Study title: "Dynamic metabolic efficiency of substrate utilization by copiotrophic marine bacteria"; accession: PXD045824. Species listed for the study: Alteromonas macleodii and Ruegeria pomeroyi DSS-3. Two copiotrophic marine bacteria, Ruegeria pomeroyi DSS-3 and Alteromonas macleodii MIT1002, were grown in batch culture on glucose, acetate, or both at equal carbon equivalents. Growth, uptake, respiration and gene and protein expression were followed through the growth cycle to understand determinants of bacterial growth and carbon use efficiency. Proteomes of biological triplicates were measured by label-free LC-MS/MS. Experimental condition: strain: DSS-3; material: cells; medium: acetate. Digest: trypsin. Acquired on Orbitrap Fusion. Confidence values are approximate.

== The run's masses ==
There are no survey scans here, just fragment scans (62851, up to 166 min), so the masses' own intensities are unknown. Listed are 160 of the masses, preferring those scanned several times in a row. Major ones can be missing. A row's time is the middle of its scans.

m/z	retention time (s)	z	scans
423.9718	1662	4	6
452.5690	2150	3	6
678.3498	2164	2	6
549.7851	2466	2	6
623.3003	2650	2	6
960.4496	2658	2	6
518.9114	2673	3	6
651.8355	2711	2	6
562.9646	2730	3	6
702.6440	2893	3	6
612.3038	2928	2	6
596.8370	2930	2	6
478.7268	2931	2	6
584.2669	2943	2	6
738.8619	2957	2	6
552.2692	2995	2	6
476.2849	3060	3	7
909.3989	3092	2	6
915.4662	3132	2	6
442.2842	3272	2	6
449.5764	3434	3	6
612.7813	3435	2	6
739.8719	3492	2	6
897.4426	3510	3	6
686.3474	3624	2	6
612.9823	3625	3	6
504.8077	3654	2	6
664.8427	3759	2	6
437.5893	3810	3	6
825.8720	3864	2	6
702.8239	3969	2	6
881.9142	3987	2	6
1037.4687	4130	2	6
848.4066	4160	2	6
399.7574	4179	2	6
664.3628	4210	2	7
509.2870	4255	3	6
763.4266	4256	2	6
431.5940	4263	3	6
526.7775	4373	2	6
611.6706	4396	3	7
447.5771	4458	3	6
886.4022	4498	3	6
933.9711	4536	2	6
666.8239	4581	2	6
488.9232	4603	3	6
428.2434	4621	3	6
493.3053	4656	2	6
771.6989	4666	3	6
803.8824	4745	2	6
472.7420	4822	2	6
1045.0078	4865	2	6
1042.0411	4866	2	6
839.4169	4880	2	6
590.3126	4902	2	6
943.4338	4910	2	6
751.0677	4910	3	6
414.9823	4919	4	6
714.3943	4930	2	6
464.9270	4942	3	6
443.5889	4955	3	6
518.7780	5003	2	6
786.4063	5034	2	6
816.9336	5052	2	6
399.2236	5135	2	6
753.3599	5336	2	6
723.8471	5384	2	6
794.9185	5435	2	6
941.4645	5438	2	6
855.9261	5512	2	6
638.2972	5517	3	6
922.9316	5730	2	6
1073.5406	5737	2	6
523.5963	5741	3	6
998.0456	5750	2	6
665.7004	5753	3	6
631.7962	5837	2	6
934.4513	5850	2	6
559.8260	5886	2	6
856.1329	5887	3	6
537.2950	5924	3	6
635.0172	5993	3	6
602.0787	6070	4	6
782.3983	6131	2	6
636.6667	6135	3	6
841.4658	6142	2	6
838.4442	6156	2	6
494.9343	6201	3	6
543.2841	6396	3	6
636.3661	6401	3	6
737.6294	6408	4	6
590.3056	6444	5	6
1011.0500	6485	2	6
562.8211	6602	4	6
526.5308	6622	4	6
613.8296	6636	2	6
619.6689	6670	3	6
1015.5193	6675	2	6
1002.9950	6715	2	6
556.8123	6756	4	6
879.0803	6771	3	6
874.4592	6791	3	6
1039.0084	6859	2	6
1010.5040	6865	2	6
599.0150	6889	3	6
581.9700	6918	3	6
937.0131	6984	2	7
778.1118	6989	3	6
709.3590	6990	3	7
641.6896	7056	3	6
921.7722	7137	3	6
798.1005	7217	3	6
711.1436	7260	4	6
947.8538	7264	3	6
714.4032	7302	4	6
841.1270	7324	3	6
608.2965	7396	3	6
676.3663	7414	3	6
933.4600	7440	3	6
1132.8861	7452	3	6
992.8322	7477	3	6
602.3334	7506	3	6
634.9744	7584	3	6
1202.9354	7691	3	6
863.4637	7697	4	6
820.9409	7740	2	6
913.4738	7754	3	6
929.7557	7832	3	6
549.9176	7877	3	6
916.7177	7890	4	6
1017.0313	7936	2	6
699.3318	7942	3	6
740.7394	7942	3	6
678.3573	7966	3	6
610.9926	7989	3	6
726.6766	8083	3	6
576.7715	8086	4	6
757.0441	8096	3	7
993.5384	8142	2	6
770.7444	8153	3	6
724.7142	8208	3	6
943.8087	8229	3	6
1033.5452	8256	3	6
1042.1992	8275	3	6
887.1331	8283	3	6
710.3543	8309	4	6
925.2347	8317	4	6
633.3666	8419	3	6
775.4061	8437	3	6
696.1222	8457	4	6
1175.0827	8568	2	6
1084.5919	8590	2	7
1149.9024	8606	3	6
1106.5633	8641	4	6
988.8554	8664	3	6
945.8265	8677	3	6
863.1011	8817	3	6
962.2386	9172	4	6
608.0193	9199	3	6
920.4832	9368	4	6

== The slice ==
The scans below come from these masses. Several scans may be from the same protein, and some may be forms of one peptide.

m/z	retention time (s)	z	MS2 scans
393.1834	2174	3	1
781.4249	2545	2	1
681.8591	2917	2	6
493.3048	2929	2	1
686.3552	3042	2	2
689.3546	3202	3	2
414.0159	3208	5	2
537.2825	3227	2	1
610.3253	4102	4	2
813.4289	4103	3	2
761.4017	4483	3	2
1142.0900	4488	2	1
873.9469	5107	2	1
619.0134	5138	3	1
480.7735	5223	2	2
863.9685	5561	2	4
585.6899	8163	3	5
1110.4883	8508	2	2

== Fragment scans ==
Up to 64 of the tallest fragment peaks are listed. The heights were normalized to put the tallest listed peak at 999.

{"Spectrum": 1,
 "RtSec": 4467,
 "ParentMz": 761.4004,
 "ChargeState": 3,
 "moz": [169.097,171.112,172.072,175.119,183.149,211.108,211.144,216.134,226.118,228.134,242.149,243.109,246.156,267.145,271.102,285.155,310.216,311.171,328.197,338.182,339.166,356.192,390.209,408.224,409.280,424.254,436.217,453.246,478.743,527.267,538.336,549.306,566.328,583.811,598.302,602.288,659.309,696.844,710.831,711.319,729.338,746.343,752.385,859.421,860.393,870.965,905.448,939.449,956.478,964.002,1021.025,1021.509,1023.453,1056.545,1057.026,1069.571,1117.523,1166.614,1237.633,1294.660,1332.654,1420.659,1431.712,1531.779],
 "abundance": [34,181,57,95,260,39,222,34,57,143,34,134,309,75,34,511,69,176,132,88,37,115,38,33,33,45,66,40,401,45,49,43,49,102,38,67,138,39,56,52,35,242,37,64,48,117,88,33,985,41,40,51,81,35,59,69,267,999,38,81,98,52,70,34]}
Peak labels: 171.112 (b2), 175.119 (y1), 242.149 (b3), 339.166 (b4-H2O), 752.385 (b9), 870.965 (y16++), 905.448 (y8), 1021.025 (y20++), 1056.545 (y21++), 1117.523 (y10), 1332.654 (y12), 1431.712 (y13)
Sequence: VAADGGAPIVVSKPDSPQAEAFR
Match confidence: highly likely
From: Iron-sulfur cluster carrier protein (SPO1803, Q5LSG5)

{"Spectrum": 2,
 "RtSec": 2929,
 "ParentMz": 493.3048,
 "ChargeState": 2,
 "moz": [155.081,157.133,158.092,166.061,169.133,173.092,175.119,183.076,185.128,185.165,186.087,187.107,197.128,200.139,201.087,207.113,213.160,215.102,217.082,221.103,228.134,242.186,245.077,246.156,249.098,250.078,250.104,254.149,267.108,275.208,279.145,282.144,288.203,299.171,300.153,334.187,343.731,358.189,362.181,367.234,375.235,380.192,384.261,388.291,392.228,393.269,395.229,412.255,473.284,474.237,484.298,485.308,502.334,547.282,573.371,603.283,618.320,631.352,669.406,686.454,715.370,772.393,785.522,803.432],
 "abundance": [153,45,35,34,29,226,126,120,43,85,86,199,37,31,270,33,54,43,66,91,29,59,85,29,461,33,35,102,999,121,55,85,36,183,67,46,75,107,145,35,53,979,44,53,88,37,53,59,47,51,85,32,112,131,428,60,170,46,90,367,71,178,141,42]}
Peak labels: 173.092 (a2), 183.076 (b2-H2O), 201.087 (b2), 275.208 (y2), 282.144 (b3-H2O), 299.171 (internal-LAN), 300.153 (b3), 343.731 (y6++), 388.291 (y3), 393.269 (y7++), 395.229 (b4-H2O), 412.255 (internal-LANL), 484.298 (precursor-H2O++), 485.308 (y4-NH3), 502.334 (y4), 573.371 (y5), 686.454 (y6), 785.522 (y7)
Sequence: EAVLANLKK
Match confidence: almost certain
From: Iron-sulfur cluster carrier protein (SPO1803, Q5LSG5)
Looks chimeric with: DVGPAGDSLR (2+, m/z 493.75): 175.119 (y1), 215.102 (b2), 288.203 (y2), 375.235 (y3), 547.282 (y5), 618.320 (y6), 715.370 (y7), 772.393 (y8)

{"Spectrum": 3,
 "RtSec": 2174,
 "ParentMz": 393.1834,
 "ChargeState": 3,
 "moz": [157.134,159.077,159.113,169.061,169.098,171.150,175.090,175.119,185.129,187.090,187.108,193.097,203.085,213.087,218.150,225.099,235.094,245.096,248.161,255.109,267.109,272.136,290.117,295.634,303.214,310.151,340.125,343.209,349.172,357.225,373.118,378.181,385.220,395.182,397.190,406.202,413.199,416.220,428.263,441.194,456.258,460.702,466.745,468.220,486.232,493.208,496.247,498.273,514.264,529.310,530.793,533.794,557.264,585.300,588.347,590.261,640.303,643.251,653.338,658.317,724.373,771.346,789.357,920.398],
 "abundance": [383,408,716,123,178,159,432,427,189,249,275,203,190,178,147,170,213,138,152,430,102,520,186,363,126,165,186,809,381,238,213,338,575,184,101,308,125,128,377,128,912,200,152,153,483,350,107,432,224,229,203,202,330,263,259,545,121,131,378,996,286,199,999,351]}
Peak labels: 159.113 (a2), 169.098 (b2-H2O), 175.090 (y3++), 187.108 (b2), 290.117 (internal-SAM), 310.151 (internal-TAH), 340.125 (internal-HSD), 349.172 (y3), 395.182 (y7++), 441.194 (internal-MTAH), 460.702 (y8++), 468.220 (y4-H2O), 486.232 (y4), 557.264 (y5), 640.303 (y6-H2O), 658.317 (y6), 771.346 (y7-H2O), 789.357 (y7), 920.398 (y8)
Sequence: VSAMMTAHSDK
Match confidence: almost certain
From: Iron-sulfur cluster carrier protein (SPO1803, Q5LSG5)
Looks chimeric with: DRLAEPDC[+57.0215]AK (3+, m/z 392.19): 218.150 (y2), 272.136 (b2), 378.181 (y3), 385.220 (b3), 456.258 (b4), 493.208 (y4), 585.300 (b5), 590.261 (y5)

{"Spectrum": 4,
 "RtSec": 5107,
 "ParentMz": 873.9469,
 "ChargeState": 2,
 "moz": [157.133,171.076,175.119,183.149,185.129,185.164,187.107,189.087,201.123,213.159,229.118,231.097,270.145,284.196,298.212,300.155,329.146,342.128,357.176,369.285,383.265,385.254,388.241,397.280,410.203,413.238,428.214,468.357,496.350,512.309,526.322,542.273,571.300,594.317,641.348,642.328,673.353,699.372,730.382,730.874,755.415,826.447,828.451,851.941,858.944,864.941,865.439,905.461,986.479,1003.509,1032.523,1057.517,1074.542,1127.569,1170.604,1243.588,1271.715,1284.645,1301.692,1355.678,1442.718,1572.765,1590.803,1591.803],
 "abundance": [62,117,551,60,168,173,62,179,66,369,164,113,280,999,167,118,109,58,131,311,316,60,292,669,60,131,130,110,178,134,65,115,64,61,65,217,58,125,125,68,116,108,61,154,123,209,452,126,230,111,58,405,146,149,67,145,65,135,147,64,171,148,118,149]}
Peak labels: 171.076 (b2-H2O), 175.119 (y1), 187.107 (internal-VS), 189.087 (b2), 201.123 (internal-TV), 270.145 (b3-H2O), 329.146 (internal-AAEG), 357.176 (b4-H2O), 388.241 (y3), 413.238 (y8-H2O++), 428.214 (b5-H2O), 571.300 (y5-NH3), 594.317 (y11++), 641.348 (y6-H2O), 642.328 (y6-NH3), 673.353 (b7), 730.382 (y14++), 755.415 (y7-NH3), 826.447 (y8-NH3), 864.941 (precursor-H2O++), 865.439 (precursor-NH3++), 986.479 (y9-NH3), 1003.509 (y9), 1057.517 (y10-NH3), 1074.542 (y10), 1170.604 (y11-NH3), 1284.645 (y12-NH3), 1301.692 (y12), 1355.678 (y13-NH3), 1442.718 (y14-NH3), 1572.765 (b16)
Sequence: STVSANLAC[+57.0215]ALAAEGRR
Match confidence: almost certain
From: Iron-sulfur cluster carrier protein (SPO1803, Q5LSG5)
Looks chimeric with: IADAMDEAIDQGEPIR (2+, m/z 872.42): 185.129 (b2), 300.155 (b3), 385.254 (y3), 699.372 (y6), 1127.569 (y10)

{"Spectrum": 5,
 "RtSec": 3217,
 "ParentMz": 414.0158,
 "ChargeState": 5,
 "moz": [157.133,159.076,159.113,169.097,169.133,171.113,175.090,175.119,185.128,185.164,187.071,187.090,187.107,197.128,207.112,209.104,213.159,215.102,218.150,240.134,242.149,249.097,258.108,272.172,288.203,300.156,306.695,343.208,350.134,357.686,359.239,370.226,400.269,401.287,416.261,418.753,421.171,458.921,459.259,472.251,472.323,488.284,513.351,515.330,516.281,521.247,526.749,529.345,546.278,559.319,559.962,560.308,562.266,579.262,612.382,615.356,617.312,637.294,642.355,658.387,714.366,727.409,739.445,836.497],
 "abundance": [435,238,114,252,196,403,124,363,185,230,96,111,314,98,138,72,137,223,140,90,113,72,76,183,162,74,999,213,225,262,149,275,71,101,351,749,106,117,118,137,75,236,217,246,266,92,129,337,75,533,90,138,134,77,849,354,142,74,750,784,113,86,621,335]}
Peak labels: 159.113 (a2), 169.097 (b2-H2O), 175.119 (y1), 187.107 (b2), 240.134 (b3-H2O), 272.172 (y2), 370.226 (y6++), 400.269 (y3), 418.753 (y7++), 458.921 (y12+++), 459.259 (y12+++ isotope), 513.351 (y4), 516.281 (y14+++), 559.962 (y15+++), 739.445 (y6), 836.497 (y7)
Sequence: VSAMMTAHSDKAPPELKPR
Match confidence: almost certain
From: Iron-sulfur cluster carrier protein (SPO1803, Q5LSG5)

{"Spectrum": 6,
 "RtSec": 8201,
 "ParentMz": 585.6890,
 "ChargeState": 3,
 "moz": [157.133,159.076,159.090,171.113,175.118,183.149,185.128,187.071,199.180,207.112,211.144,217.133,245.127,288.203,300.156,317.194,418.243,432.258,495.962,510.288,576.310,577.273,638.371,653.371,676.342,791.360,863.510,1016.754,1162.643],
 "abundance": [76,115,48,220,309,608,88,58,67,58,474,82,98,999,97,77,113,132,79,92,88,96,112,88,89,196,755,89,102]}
Peak labels: 159.076 (internal-GE-CO), 171.113 (b2), 175.118 (y1), 183.149 (internal-PL-CO), 187.071 (internal-GE), 211.144 (internal-PL), 288.203 (y2), 300.156 (internal-LGE), 432.258 (y7++), 495.962 (y13+++), 510.288 (internal-PLLGE), 576.310 (internal-PLHLD), 638.371 (y11++), 653.371 (y5), 863.510 (y7), 1162.643 (y10)
Sequence: LGVPLLGEIPLHLDIR
Match confidence: highly likely
From: Iron-sulfur cluster carrier protein (SPO1803, Q5LSG5)

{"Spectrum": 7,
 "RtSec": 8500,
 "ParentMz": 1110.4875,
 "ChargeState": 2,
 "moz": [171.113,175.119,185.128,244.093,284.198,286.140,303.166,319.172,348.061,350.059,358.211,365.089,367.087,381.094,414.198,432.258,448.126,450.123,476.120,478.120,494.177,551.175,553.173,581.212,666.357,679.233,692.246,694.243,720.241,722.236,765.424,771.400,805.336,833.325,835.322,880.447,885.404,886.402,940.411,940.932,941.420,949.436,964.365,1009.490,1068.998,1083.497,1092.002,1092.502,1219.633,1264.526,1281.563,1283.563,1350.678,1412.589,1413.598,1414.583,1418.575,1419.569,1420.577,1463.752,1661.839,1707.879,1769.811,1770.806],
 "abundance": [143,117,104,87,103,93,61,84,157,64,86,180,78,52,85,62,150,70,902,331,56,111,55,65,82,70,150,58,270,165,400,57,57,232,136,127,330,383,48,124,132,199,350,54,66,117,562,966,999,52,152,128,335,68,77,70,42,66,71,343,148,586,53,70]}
Peak labels: no ion series assigned
Sequence: no peptide assigned

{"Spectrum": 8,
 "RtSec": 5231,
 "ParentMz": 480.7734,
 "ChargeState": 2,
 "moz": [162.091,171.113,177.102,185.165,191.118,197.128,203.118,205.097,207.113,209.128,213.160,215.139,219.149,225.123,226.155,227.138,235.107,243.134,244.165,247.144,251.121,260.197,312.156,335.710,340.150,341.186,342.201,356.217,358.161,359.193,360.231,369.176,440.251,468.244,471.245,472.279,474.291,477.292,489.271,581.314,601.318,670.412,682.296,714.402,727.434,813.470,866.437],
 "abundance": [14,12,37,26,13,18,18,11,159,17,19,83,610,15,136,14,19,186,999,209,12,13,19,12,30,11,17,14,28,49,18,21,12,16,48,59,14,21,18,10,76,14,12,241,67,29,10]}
Peak labels: 185.165 (internal-VI-CO), 213.160 (internal-VI), 215.139 (internal-IE-CO), 219.149 (a2), 225.123 (internal-IE-H2O), 226.155 (y2-H2O), 227.138 (y2-NH3), 243.134 (internal-IE), 244.165 (y2), 247.144 (b2), 340.150 (internal-EID-H2O), 342.201 (internal-VIE), 356.217 (internal-IEI), 358.161 (internal-EID), 359.193 (y3), 360.231 (b3), 471.245 (internal-IEID), 472.279 (y4), 489.271 (b4), 601.318 (y5), 714.402 (y6), 813.470 (y7)
Sequence: FVIEIDPK
Match confidence: almost certain
From: Iron-sulfur cluster carrier protein (SPO1803, Q5LSG5)

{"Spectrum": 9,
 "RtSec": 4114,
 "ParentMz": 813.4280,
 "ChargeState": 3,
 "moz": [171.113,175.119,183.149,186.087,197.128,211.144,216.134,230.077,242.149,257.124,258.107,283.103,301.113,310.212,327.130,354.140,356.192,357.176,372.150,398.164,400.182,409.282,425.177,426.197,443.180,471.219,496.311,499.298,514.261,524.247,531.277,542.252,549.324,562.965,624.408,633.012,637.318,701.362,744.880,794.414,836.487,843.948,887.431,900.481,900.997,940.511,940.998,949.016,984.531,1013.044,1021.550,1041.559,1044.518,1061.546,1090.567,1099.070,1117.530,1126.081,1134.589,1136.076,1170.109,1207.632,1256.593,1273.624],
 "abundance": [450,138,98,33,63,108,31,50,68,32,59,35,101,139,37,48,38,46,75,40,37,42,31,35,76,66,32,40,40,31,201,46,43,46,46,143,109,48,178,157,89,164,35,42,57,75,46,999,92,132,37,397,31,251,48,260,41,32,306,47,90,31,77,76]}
Relative to scan 1, the neutral mass is about 156.08 Da heavier. The peaks in common include that scan's b2, b3 and y1. Moved by the same mass, divided by the ion's charge: scan 1's y8 to 1061.546 (y9 here), y10 to 1273.624 (y11 here), y16++ to 949.016 (y17++ here), y20++ to 1099.070 (y21++ here), y21++ to 1134.589 (y22++ here).
Peak labels: 171.113 (b2), 175.119 (y1), 183.149 (internal-PI-CO), 186.087 (internal-GGA), 211.144 (internal-PI), 216.134 (internal-SK), 230.077 (internal-DGG), 242.149 (b3), 258.107 (internal-AAD), 301.113 (internal-ADGG), 310.212 (internal-PIV), 357.176 (b4), 400.182 (internal-QAEA), 409.282 (internal-PIVV), 426.197 (internal-PQAE), 471.219 (b6), 496.311 (internal-PIVVS), 514.261 (a7), 524.247 (b7-H2O), 531.277 (y9++), 542.252 (b7), 549.324 (y4), 624.408 (internal-PIVVSK), 637.318 (y11++), 701.362 (y12++), 744.880 (y13++), 794.414 (y14++), 843.948 (y15++), 940.511 (y17-NH3++), 949.016 (y17++), 984.531 (y18++), 1013.044 (y19++), 1041.559 (y20++), 1044.518 (y9-NH3), 1061.546 (y9), 1090.567 (y21-NH3++), 1099.070 (y21++), 1126.081 (y22-NH3++), 1134.589 (y22++), 1170.109 (y23++), 1256.593 (y11-NH3), 1273.624 (y11)
Sequence: VAADGGAPIVVSKPDSPQAEAFRR
Match confidence: almost certain
From: Iron-sulfur cluster carrier protein (SPO1803, Q5LSG5)

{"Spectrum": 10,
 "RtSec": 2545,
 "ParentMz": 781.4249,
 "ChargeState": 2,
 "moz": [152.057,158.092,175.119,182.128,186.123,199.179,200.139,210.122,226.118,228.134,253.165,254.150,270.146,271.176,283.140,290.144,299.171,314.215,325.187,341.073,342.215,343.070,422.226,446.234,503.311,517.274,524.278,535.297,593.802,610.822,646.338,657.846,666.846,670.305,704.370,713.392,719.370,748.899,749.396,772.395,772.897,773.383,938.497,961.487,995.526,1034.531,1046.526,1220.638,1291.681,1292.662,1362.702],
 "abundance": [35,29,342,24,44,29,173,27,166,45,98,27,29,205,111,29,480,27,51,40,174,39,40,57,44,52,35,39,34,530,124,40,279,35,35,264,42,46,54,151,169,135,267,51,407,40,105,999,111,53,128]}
Peak labels: 158.092 (y1-NH3), 175.119 (y1), 182.128 (b2-H2O), 200.139 (b2), 226.118 (internal-PQ), 228.134 (internal-VAG), 253.165 (b3-H2O), 254.150 (b3-NH3), 271.176 (b3), 283.140 (internal-PQG), 290.144 (y2), 325.187 (b4-NH3), 342.215 (b4), 446.234 (y4), 517.274 (y5), 610.822 (y12++), 646.338 (y13++), 704.370 (b8-NH3), 713.392 (y7), 938.497 (y9), 995.526 (y10), 1220.638 (y12), 1291.681 (y13), 1362.702 (y14)
Sequence: AKAAPQGPQPVAGVDR
Match confidence: almost certain
From: Iron-sulfur cluster carrier protein (SPO1803, Q5LSG5)

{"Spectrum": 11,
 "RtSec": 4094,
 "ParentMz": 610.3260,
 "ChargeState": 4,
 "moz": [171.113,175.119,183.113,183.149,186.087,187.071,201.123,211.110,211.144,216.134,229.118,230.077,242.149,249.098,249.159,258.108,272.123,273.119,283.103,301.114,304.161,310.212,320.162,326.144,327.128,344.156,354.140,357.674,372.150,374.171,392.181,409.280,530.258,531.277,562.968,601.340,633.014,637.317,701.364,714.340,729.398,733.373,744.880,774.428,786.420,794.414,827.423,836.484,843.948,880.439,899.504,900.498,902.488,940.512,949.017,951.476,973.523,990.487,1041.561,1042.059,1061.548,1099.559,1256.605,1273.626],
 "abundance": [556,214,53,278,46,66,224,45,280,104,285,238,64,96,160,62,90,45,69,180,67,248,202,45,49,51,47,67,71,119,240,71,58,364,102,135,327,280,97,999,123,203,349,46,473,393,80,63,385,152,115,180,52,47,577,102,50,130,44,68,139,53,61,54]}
The same neutral mass as scan 9, in a different charge state and at about the same time. Shared peaks include that scan's y11, y11++, y12++, y13++, y14++, y15++, y17++ and y20++.
Peak labels: 171.113 (b2), 175.119 (y1), 186.087 (internal-GGA), 230.077 (internal-DGG), 242.149 (b3), 258.108 (internal-AAD), 272.123 (internal-AEA), 301.114 (internal-ADGG), 310.212 (internal-PIV), 409.280 (internal-PIVV), 531.277 (y9++), 562.968 (y15+++), 633.014 (y17+++), 637.317 (y11++), 701.364 (y12++), 744.880 (y13++), 794.414 (y14++), 843.948 (y15++), 900.498 (y16++), 940.512 (y17-NH3++), 949.017 (y17++), 1041.561 (y20++), 1042.059 (y20++ isotope), 1061.548 (y9), 1256.605 (y11-NH3), 1273.626 (y11)
Sequence: VAADGGAPIVVSKPDSPQAEAFRR
Match confidence: almost certain
From: Iron-sulfur cluster carrier protein (SPO1803, Q5LSG5)

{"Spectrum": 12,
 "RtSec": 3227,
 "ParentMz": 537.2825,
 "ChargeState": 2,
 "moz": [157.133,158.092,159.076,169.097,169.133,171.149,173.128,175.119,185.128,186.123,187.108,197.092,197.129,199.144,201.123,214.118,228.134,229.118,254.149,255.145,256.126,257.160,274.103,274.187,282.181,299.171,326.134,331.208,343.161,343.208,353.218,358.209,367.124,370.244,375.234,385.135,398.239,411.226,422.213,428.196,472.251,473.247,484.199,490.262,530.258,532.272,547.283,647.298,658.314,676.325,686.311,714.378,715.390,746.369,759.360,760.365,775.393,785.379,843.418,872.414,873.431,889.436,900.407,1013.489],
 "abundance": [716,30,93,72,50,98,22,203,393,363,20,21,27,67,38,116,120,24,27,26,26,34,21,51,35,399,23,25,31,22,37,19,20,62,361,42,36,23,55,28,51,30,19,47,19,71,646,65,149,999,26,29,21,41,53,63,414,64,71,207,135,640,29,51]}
Peak labels: 157.133 (a2), 158.092 (y1-NH3), 173.128 (internal-TV-CO), 175.119 (y1), 185.128 (b2), 186.123 (internal-NV-CO), 201.123 (internal-TV), 214.118 (internal-NV), 228.134 (internal-LN), 229.118 (internal-VE), 257.160 (y2-NH3), 274.103 (internal-GDT), 274.187 (y2), 299.171 (b3), 343.161 (internal-NVE), 358.209 (y3-NH3), 370.244 (a4), 375.234 (y3), 398.239 (b4), 472.251 (y4-H2O), 490.262 (y4), 530.258 (y5-NH3), 547.283 (y5), 658.314 (y6-H2O), 676.325 (y6), 775.393 (y7), 872.414 (y8-NH3), 889.436 (y8)
Sequence: ALNVEGDTVR
Match confidence: almost certain
From: Iron-sulfur cluster carrier protein (SPO1803, Q5LSG5)

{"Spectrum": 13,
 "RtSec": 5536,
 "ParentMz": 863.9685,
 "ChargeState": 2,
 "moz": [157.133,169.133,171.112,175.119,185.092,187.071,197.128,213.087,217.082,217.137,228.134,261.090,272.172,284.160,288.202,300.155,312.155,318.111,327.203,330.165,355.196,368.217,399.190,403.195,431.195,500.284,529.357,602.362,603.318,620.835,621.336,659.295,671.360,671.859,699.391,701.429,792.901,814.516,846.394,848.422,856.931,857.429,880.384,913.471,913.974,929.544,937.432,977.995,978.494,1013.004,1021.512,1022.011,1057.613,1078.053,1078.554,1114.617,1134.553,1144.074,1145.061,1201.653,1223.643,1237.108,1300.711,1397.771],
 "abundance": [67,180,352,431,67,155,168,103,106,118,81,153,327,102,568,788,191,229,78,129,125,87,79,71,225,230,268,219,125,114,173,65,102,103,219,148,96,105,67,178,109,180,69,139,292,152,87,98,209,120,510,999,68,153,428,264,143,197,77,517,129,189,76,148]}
Peak labels: 175.119 (y1), 197.128 (b2-H2O), 284.160 (internal-PVS), 312.155 (b3-H2O), 330.165 (b3), 399.190 (internal-DPVS), 602.362 (y6), 699.391 (y14++), 701.429 (y7), 814.516 (y8), 929.544 (y9), 1114.617 (y11), 1201.653 (y12), 1300.711 (y13), 1397.771 (y14)
Sequence: ITDPVSGQDIVSAGIVR
Match confidence: almost certain
From: Iron-sulfur cluster carrier protein (SPO1803, Q5LSG5)

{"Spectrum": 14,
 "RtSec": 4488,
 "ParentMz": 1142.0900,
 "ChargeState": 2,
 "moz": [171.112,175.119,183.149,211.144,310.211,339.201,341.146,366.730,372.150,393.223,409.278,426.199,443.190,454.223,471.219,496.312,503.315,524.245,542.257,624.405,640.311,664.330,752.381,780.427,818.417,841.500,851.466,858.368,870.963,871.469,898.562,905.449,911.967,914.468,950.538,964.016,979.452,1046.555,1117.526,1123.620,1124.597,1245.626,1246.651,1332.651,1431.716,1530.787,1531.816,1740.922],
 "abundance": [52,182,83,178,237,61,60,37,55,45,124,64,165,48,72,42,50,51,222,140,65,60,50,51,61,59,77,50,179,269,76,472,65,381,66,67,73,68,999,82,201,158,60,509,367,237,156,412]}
Peak labels: 171.112 (b2), 175.119 (y1), 183.149 (internal-PI-CO), 211.144 (internal-PI), 310.211 (internal-PIV), 339.201 (internal-GAPI), 393.223 (y3), 409.278 (internal-PIVV), 426.199 (internal-PQAE), 471.219 (b6), 496.312 (internal-PIVVS), 524.245 (b7-H2O), 542.257 (b7), 624.405 (internal-PIVVSK), 818.417 (y7), 851.466 (b10), 870.963 (y16++), 871.469 (y16++ isotope), 905.449 (y8), 950.538 (b11), 1117.526 (y10), 1245.626 (y11), 1332.651 (y12), 1431.716 (y13), 1530.787 (y14), 1740.922 (y16)
Sequence: VAADGGAPIVVSKPDSPQAEAFR isolated at M+1
Match confidence: almost certain
From: Iron-sulfur cluster carrier protein (SPO1803, Q5LSG5)

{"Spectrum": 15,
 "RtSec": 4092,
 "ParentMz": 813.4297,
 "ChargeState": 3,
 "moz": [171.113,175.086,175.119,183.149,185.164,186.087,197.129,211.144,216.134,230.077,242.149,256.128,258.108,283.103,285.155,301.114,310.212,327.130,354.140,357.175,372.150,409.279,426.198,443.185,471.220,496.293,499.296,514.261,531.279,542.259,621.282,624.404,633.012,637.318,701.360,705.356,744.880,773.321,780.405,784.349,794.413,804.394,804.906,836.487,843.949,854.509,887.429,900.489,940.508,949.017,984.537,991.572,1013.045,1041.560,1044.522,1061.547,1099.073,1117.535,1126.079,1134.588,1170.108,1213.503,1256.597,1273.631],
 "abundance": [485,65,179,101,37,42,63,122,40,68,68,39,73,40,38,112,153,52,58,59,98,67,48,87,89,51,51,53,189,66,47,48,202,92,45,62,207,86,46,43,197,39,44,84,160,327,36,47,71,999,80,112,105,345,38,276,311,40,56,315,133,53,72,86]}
Same precursor as scan 9 and at about the same time. The peaks in common include scan 9's y15++, y17++, y18++, y19++, y20++, y21++, y22++ and y23++.
Peak labels: 171.113 (b2), 175.119 (y1), 183.149 (internal-PI-CO), 186.087 (internal-GGA), 211.144 (internal-PI), 216.134 (internal-SK), 230.077 (internal-DGG), 242.149 (b3), 258.108 (internal-AAD), 301.114 (internal-ADGG), 310.212 (internal-PIV), 357.175 (b4), 409.279 (internal-PIVV), 426.198 (internal-PQAE), 471.220 (b6), 514.261 (a7), 531.279 (y9++), 542.259 (b7), 624.404 (internal-PIVVSK), 637.318 (y11++), 701.360 (y12++), 744.880 (y13++), 780.405 (y23+++), 794.413 (y14++), 843.949 (y15++), 900.489 (y16++), 940.508 (y17-NH3++), 949.017 (y17++), 984.537 (y18++), 1013.045 (y19++), 1041.560 (y20++), 1044.522 (y9-NH3), 1061.547 (y9), 1099.073 (y21++), 1126.079 (y22-NH3++), 1134.588 (y22++), 1170.108 (y23++), 1256.597 (y11-NH3), 1273.631 (y11)
Sequence: VAADGGAPIVVSKPDSPQAEAFRR
Match confidence: almost certain
From: Iron-sulfur cluster carrier protein (SPO1803, Q5LSG5)

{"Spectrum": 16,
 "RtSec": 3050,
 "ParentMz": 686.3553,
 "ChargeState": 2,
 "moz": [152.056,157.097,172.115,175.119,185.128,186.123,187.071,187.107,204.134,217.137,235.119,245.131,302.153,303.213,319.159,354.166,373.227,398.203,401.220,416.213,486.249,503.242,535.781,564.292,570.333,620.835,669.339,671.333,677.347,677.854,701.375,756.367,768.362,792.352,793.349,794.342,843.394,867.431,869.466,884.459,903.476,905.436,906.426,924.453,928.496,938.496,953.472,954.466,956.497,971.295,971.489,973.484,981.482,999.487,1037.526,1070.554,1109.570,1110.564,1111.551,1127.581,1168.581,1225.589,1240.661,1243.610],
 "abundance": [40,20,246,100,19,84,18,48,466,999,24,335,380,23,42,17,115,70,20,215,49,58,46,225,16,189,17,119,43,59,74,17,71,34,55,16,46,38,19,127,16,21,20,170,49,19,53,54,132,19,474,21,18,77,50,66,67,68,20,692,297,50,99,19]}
Peak labels: 157.097 (internal-GV), 186.123 (y2-H2O), 187.107 (y2-NH3), 204.134 (y2), 217.137 (a2), 245.131 (b2), 302.153 (b3), 319.159 (y3), 373.227 (a4), 398.203 (y4-H2O), 401.220 (b4), 416.213 (y4), 486.249 (y10++), 503.242 (y5), 535.781 (y11++), 564.292 (y12++), 620.835 (y13++), 671.333 (y7), 677.347 (precursor-H2O++), 677.854 (precursor-H2O++ isotope), 701.375 (b7), 867.431 (y9-NH3), 869.466 (b9), 884.459 (y9), 928.496 (a10), 938.496 (b10-H2O), 953.472 (y10-H2O), 954.466 (y10-NH3), 956.497 (b10), 971.489 (y10), 1070.554 (y11), 1109.570 (y12-H2O), 1110.564 (y12-NH3), 1127.581 (y12), 1168.581 (b12), 1225.589 (b13), 1240.661 (y13)
Sequence: MLGVSGRPASPDGK
Match confidence: almost certain
From: Iron-sulfur cluster carrier protein (SPO1803, Q5LSG5)

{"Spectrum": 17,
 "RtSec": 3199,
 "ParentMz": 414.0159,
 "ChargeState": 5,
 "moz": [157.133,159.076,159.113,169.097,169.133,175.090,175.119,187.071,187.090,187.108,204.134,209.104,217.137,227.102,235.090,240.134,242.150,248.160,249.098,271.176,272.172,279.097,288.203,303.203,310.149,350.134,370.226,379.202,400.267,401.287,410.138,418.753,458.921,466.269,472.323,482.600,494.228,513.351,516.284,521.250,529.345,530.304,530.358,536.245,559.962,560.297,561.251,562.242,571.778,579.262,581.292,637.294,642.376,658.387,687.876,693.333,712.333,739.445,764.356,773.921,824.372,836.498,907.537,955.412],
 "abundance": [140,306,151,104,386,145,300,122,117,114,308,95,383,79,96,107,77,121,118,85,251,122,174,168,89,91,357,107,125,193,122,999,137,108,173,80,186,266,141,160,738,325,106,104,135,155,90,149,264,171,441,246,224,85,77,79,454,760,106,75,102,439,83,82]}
The same precursor as scan 5 and at about the same time. Shared peaks include scan 5's y4, y6, y6++, y7, y7++, y12+++, y14+++ and y15+++.
Peak labels: 159.113 (a2), 169.097 (b2-H2O), 175.119 (y1), 187.108 (b2), 240.134 (b3-H2O), 272.172 (y2), 310.149 (internal-TAH), 370.226 (y6++), 400.267 (y3), 418.753 (y7++), 458.921 (y12+++), 482.600 (y13+++), 513.351 (y4), 516.284 (y14+++), 559.962 (y15+++), 560.297 (y15+++ isotope), 687.876 (y12++), 739.445 (y6), 773.921 (y14++), 836.498 (y7), 907.537 (y8)
Sequence: VSAMMTAHSDKAPPELKPR
Match confidence: almost certain
From: Iron-sulfur cluster carrier protein (SPO1803, Q5LSG5)

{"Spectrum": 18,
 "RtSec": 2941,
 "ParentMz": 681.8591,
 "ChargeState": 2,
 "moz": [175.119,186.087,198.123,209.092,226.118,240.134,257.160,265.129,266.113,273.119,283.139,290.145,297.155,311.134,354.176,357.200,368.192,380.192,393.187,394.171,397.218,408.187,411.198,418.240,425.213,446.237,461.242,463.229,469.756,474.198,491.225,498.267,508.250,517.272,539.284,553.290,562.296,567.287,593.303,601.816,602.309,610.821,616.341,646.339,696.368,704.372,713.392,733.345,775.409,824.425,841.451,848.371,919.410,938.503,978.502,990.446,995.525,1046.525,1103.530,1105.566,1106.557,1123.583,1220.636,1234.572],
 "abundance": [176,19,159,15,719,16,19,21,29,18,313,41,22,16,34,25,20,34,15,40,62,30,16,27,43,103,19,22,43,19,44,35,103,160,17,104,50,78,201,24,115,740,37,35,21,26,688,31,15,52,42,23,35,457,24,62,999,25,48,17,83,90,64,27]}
Relative to scan 10, this peptide measures about 199.13 Da lighter. The peaks in common include scan 10's y4, y5, y7, y9, y10, y12, y12++ and y13++.
Peak labels: 175.119 (y1), 186.087 (internal-QG), 198.123 (internal-PQ-CO), 226.118 (internal-PQ), 240.134 (b3), 273.119 (y2-NH3), 283.139 (internal-PQG), 290.145 (y2), 297.155 (internal-APQ), 354.176 (internal-APQG), 357.200 (y7++), 368.192 (b4), 380.192 (internal-PQGP), 397.218 (a5), 408.187 (b5-NH3), 411.198 (internal-QGPQ), 425.213 (b5), 446.237 (y4), 461.242 (y9-NH3++), 469.756 (y9++), 498.267 (y10++), 508.250 (internal-PQGPQ), 517.272 (y5), 539.284 (internal-PVAGVD), 553.290 (y11-H2O++), 562.296 (y11++), 601.816 (y12-H2O++), 602.309 (y12-NH3++), 610.821 (y12++), 616.341 (y6), 646.339 (y13++), 696.368 (y7-NH3), 713.392 (y7), 824.425 (y8-NH3), 841.451 (y8), 938.503 (y9), 978.502 (y10-NH3), 995.525 (y10), 1105.566 (y11-H2O), 1106.557 (y11-NH3), 1123.583 (y11), 1220.636 (y12)
Sequence: AAPQGPQPVAGVDR
Match confidence: almost certain
From: Iron-sulfur cluster carrier protein (SPO1803, Q5LSG5)

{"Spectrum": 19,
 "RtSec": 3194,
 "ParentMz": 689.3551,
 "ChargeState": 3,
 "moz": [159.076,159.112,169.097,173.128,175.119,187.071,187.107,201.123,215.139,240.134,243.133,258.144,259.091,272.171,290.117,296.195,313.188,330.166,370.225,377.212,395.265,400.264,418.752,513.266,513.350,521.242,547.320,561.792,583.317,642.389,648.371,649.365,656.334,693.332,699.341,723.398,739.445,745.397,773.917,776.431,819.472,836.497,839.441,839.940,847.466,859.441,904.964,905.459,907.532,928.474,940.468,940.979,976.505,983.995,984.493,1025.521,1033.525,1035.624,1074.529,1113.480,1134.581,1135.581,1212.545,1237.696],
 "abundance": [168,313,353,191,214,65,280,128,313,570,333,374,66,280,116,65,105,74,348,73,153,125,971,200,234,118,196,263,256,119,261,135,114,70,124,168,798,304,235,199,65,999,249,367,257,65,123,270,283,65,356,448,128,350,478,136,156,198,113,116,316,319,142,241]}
The same neutral mass as scan 17, at another charge and at about the same time. Shared peaks include scan 17's y3, y4, y6, y6++, y7, y7++, y8 and y14++.
Peak labels: 159.076 (internal-SA), 159.112 (a2), 169.097 (b2-H2O), 175.119 (y1), 187.107 (b2), 240.134 (b3-H2O), 258.144 (b3), 272.171 (y2), 290.117 (internal-SAM), 313.188 (y5-NH3++), 370.225 (y6++), 400.264 (y3), 418.752 (y7++), 513.350 (y4), 642.389 (y5), 656.334 (y18+++), 723.398 (y13++), 739.445 (y6), 773.917 (y14++), 819.472 (y7-NH3), 836.497 (y7), 839.441 (y15++), 839.940 (y15++ isotope), 904.964 (y16++), 907.532 (y8), 940.468 (y17++), 983.995 (y18++), 984.493 (y18++ isotope), 1035.624 (y9), 1212.545 (b12-H2O), 1237.696 (y11)
Sequence: VSAMMTAHSDKAPPELKPR
Match confidence: almost certain
From: Iron-sulfur cluster carrier protein (SPO1803, Q5LSG5)
Looks chimeric with: LETGEAQTGLTTR (2+, m/z 688.85): 243.133 (b2), 377.212 (y3), 547.320 (y5), 648.371 (y6), 847.466 (y8), 976.505 (y9), 1033.525 (y10)

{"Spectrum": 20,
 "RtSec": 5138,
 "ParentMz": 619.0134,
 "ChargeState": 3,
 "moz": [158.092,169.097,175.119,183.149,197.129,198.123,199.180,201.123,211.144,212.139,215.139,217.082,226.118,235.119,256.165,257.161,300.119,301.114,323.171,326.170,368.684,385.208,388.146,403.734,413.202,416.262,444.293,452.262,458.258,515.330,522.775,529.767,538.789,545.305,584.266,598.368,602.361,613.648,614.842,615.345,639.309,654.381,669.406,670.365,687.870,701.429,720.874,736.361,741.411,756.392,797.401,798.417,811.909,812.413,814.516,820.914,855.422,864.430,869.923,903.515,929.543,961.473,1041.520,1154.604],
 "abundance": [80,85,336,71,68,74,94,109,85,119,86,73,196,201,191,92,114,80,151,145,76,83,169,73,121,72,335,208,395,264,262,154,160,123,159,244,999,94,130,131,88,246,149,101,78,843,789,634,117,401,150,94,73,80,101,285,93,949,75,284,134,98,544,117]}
Compared with scan 13, the neutral mass is about 128.10 Da heavier. Shared peaks include scan 13's y1, y6, y7, y8 and y9. Shifted by that mass: scan 13's b3 to 458.258 (b4 here).
Peak labels: 158.092 (y1-NH3), 175.119 (y1), 257.161 (y2-NH3), 301.114 (internal-GQD), 388.146 (internal-SGQD), 413.202 (internal-TDPV), 444.293 (y4), 458.258 (b4), 515.330 (y5), 584.266 (internal-PVSGQD), 602.361 (y6), 654.381 (b6), 701.429 (y7), 741.411 (b7), 798.417 (y16-H2O++), 814.516 (y8), 929.543 (y9), 1041.520 (b10), 1154.604 (b11)
Sequence: KITDPVSGQDIVSAGIVR
Match confidence: almost certain
From: Iron-sulfur cluster carrier protein (SPO1803, Q5LSG5)
Looks chimeric with: AALLEQPLDPHAPAAIAR (3+, m/z 618.68): 256.165 (b3), 598.368 (y6), 669.406 (y7), 903.515 (y9)

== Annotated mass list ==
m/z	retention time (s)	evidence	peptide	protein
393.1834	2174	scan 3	VSAMMTAHSDK	Iron-sulfur cluster carrier protein (Q5LSG5)
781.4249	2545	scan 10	AKAAPQGPQPVAGVDR	Iron-sulfur cluster carrier protein (Q5LSG5)
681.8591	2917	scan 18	AAPQGPQPVAGVDR	Iron-sulfur cluster carrier protein (Q5LSG5)
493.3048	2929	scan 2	EAVLANLKK	Iron-sulfur cluster carrier protein (Q5LSG5)
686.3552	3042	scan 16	MLGVSGRPASPDGK	Iron-sulfur cluster carrier protein (Q5LSG5)
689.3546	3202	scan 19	VSAMMTAHSDKAPPELKPR	Iron-sulfur cluster carrier protein (Q5LSG5)
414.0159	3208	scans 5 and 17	VSAMMTAHSDKAPPELKPR	Iron-sulfur cluster carrier protein (Q5LSG5)
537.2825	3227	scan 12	ALNVEGDTVR	Iron-sulfur cluster carrier protein (Q5LSG5)
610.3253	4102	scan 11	VAADGGAPIVVSKPDSPQAEAFRR	Iron-sulfur cluster carrier protein (Q5LSG5)
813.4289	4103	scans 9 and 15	VAADGGAPIVVSKPDSPQAEAFRR	Iron-sulfur cluster carrier protein (Q5LSG5)
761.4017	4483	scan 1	VAADGGAPIVVSKPDSPQAEAFR	Iron-sulfur cluster carrier protein (Q5LSG5)
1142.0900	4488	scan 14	VAADGGAPIVVSKPDSPQAEAFR isolated at M+1	Iron-sulfur cluster carrier protein (Q5LSG5)
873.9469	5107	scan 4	STVSANLAC[+57.0215]ALAAEGRR	Iron-sulfur cluster carrier protein (Q5LSG5)
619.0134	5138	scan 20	KITDPVSGQDIVSAGIVR	Iron-sulfur cluster carrier protein (Q5LSG5)
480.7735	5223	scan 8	FVIEIDPK	Iron-sulfur cluster carrier protein (Q5LSG5)
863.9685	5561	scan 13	ITDPVSGQDIVSAGIVR	Iron-sulfur cluster carrier protein (Q5LSG5)
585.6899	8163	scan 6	LGVPLLGEIPLHLDIR	Iron-sulfur cluster carrier protein (Q5LSG5)
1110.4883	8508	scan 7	unassigned	-

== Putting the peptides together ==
- Scans 1, 2, 3, 4, 5, 6, 8, 9, 10, 11, 12, 13, 14, 15, 16, 17, 18, 19 and 20: 14 peptides of Iron-sulfur cluster carrier protein (SPO1803, Q5LSG5). These scans cover residues 5-48, 73-107, 121-137, 153-166 and 303-342 of its 353 residues.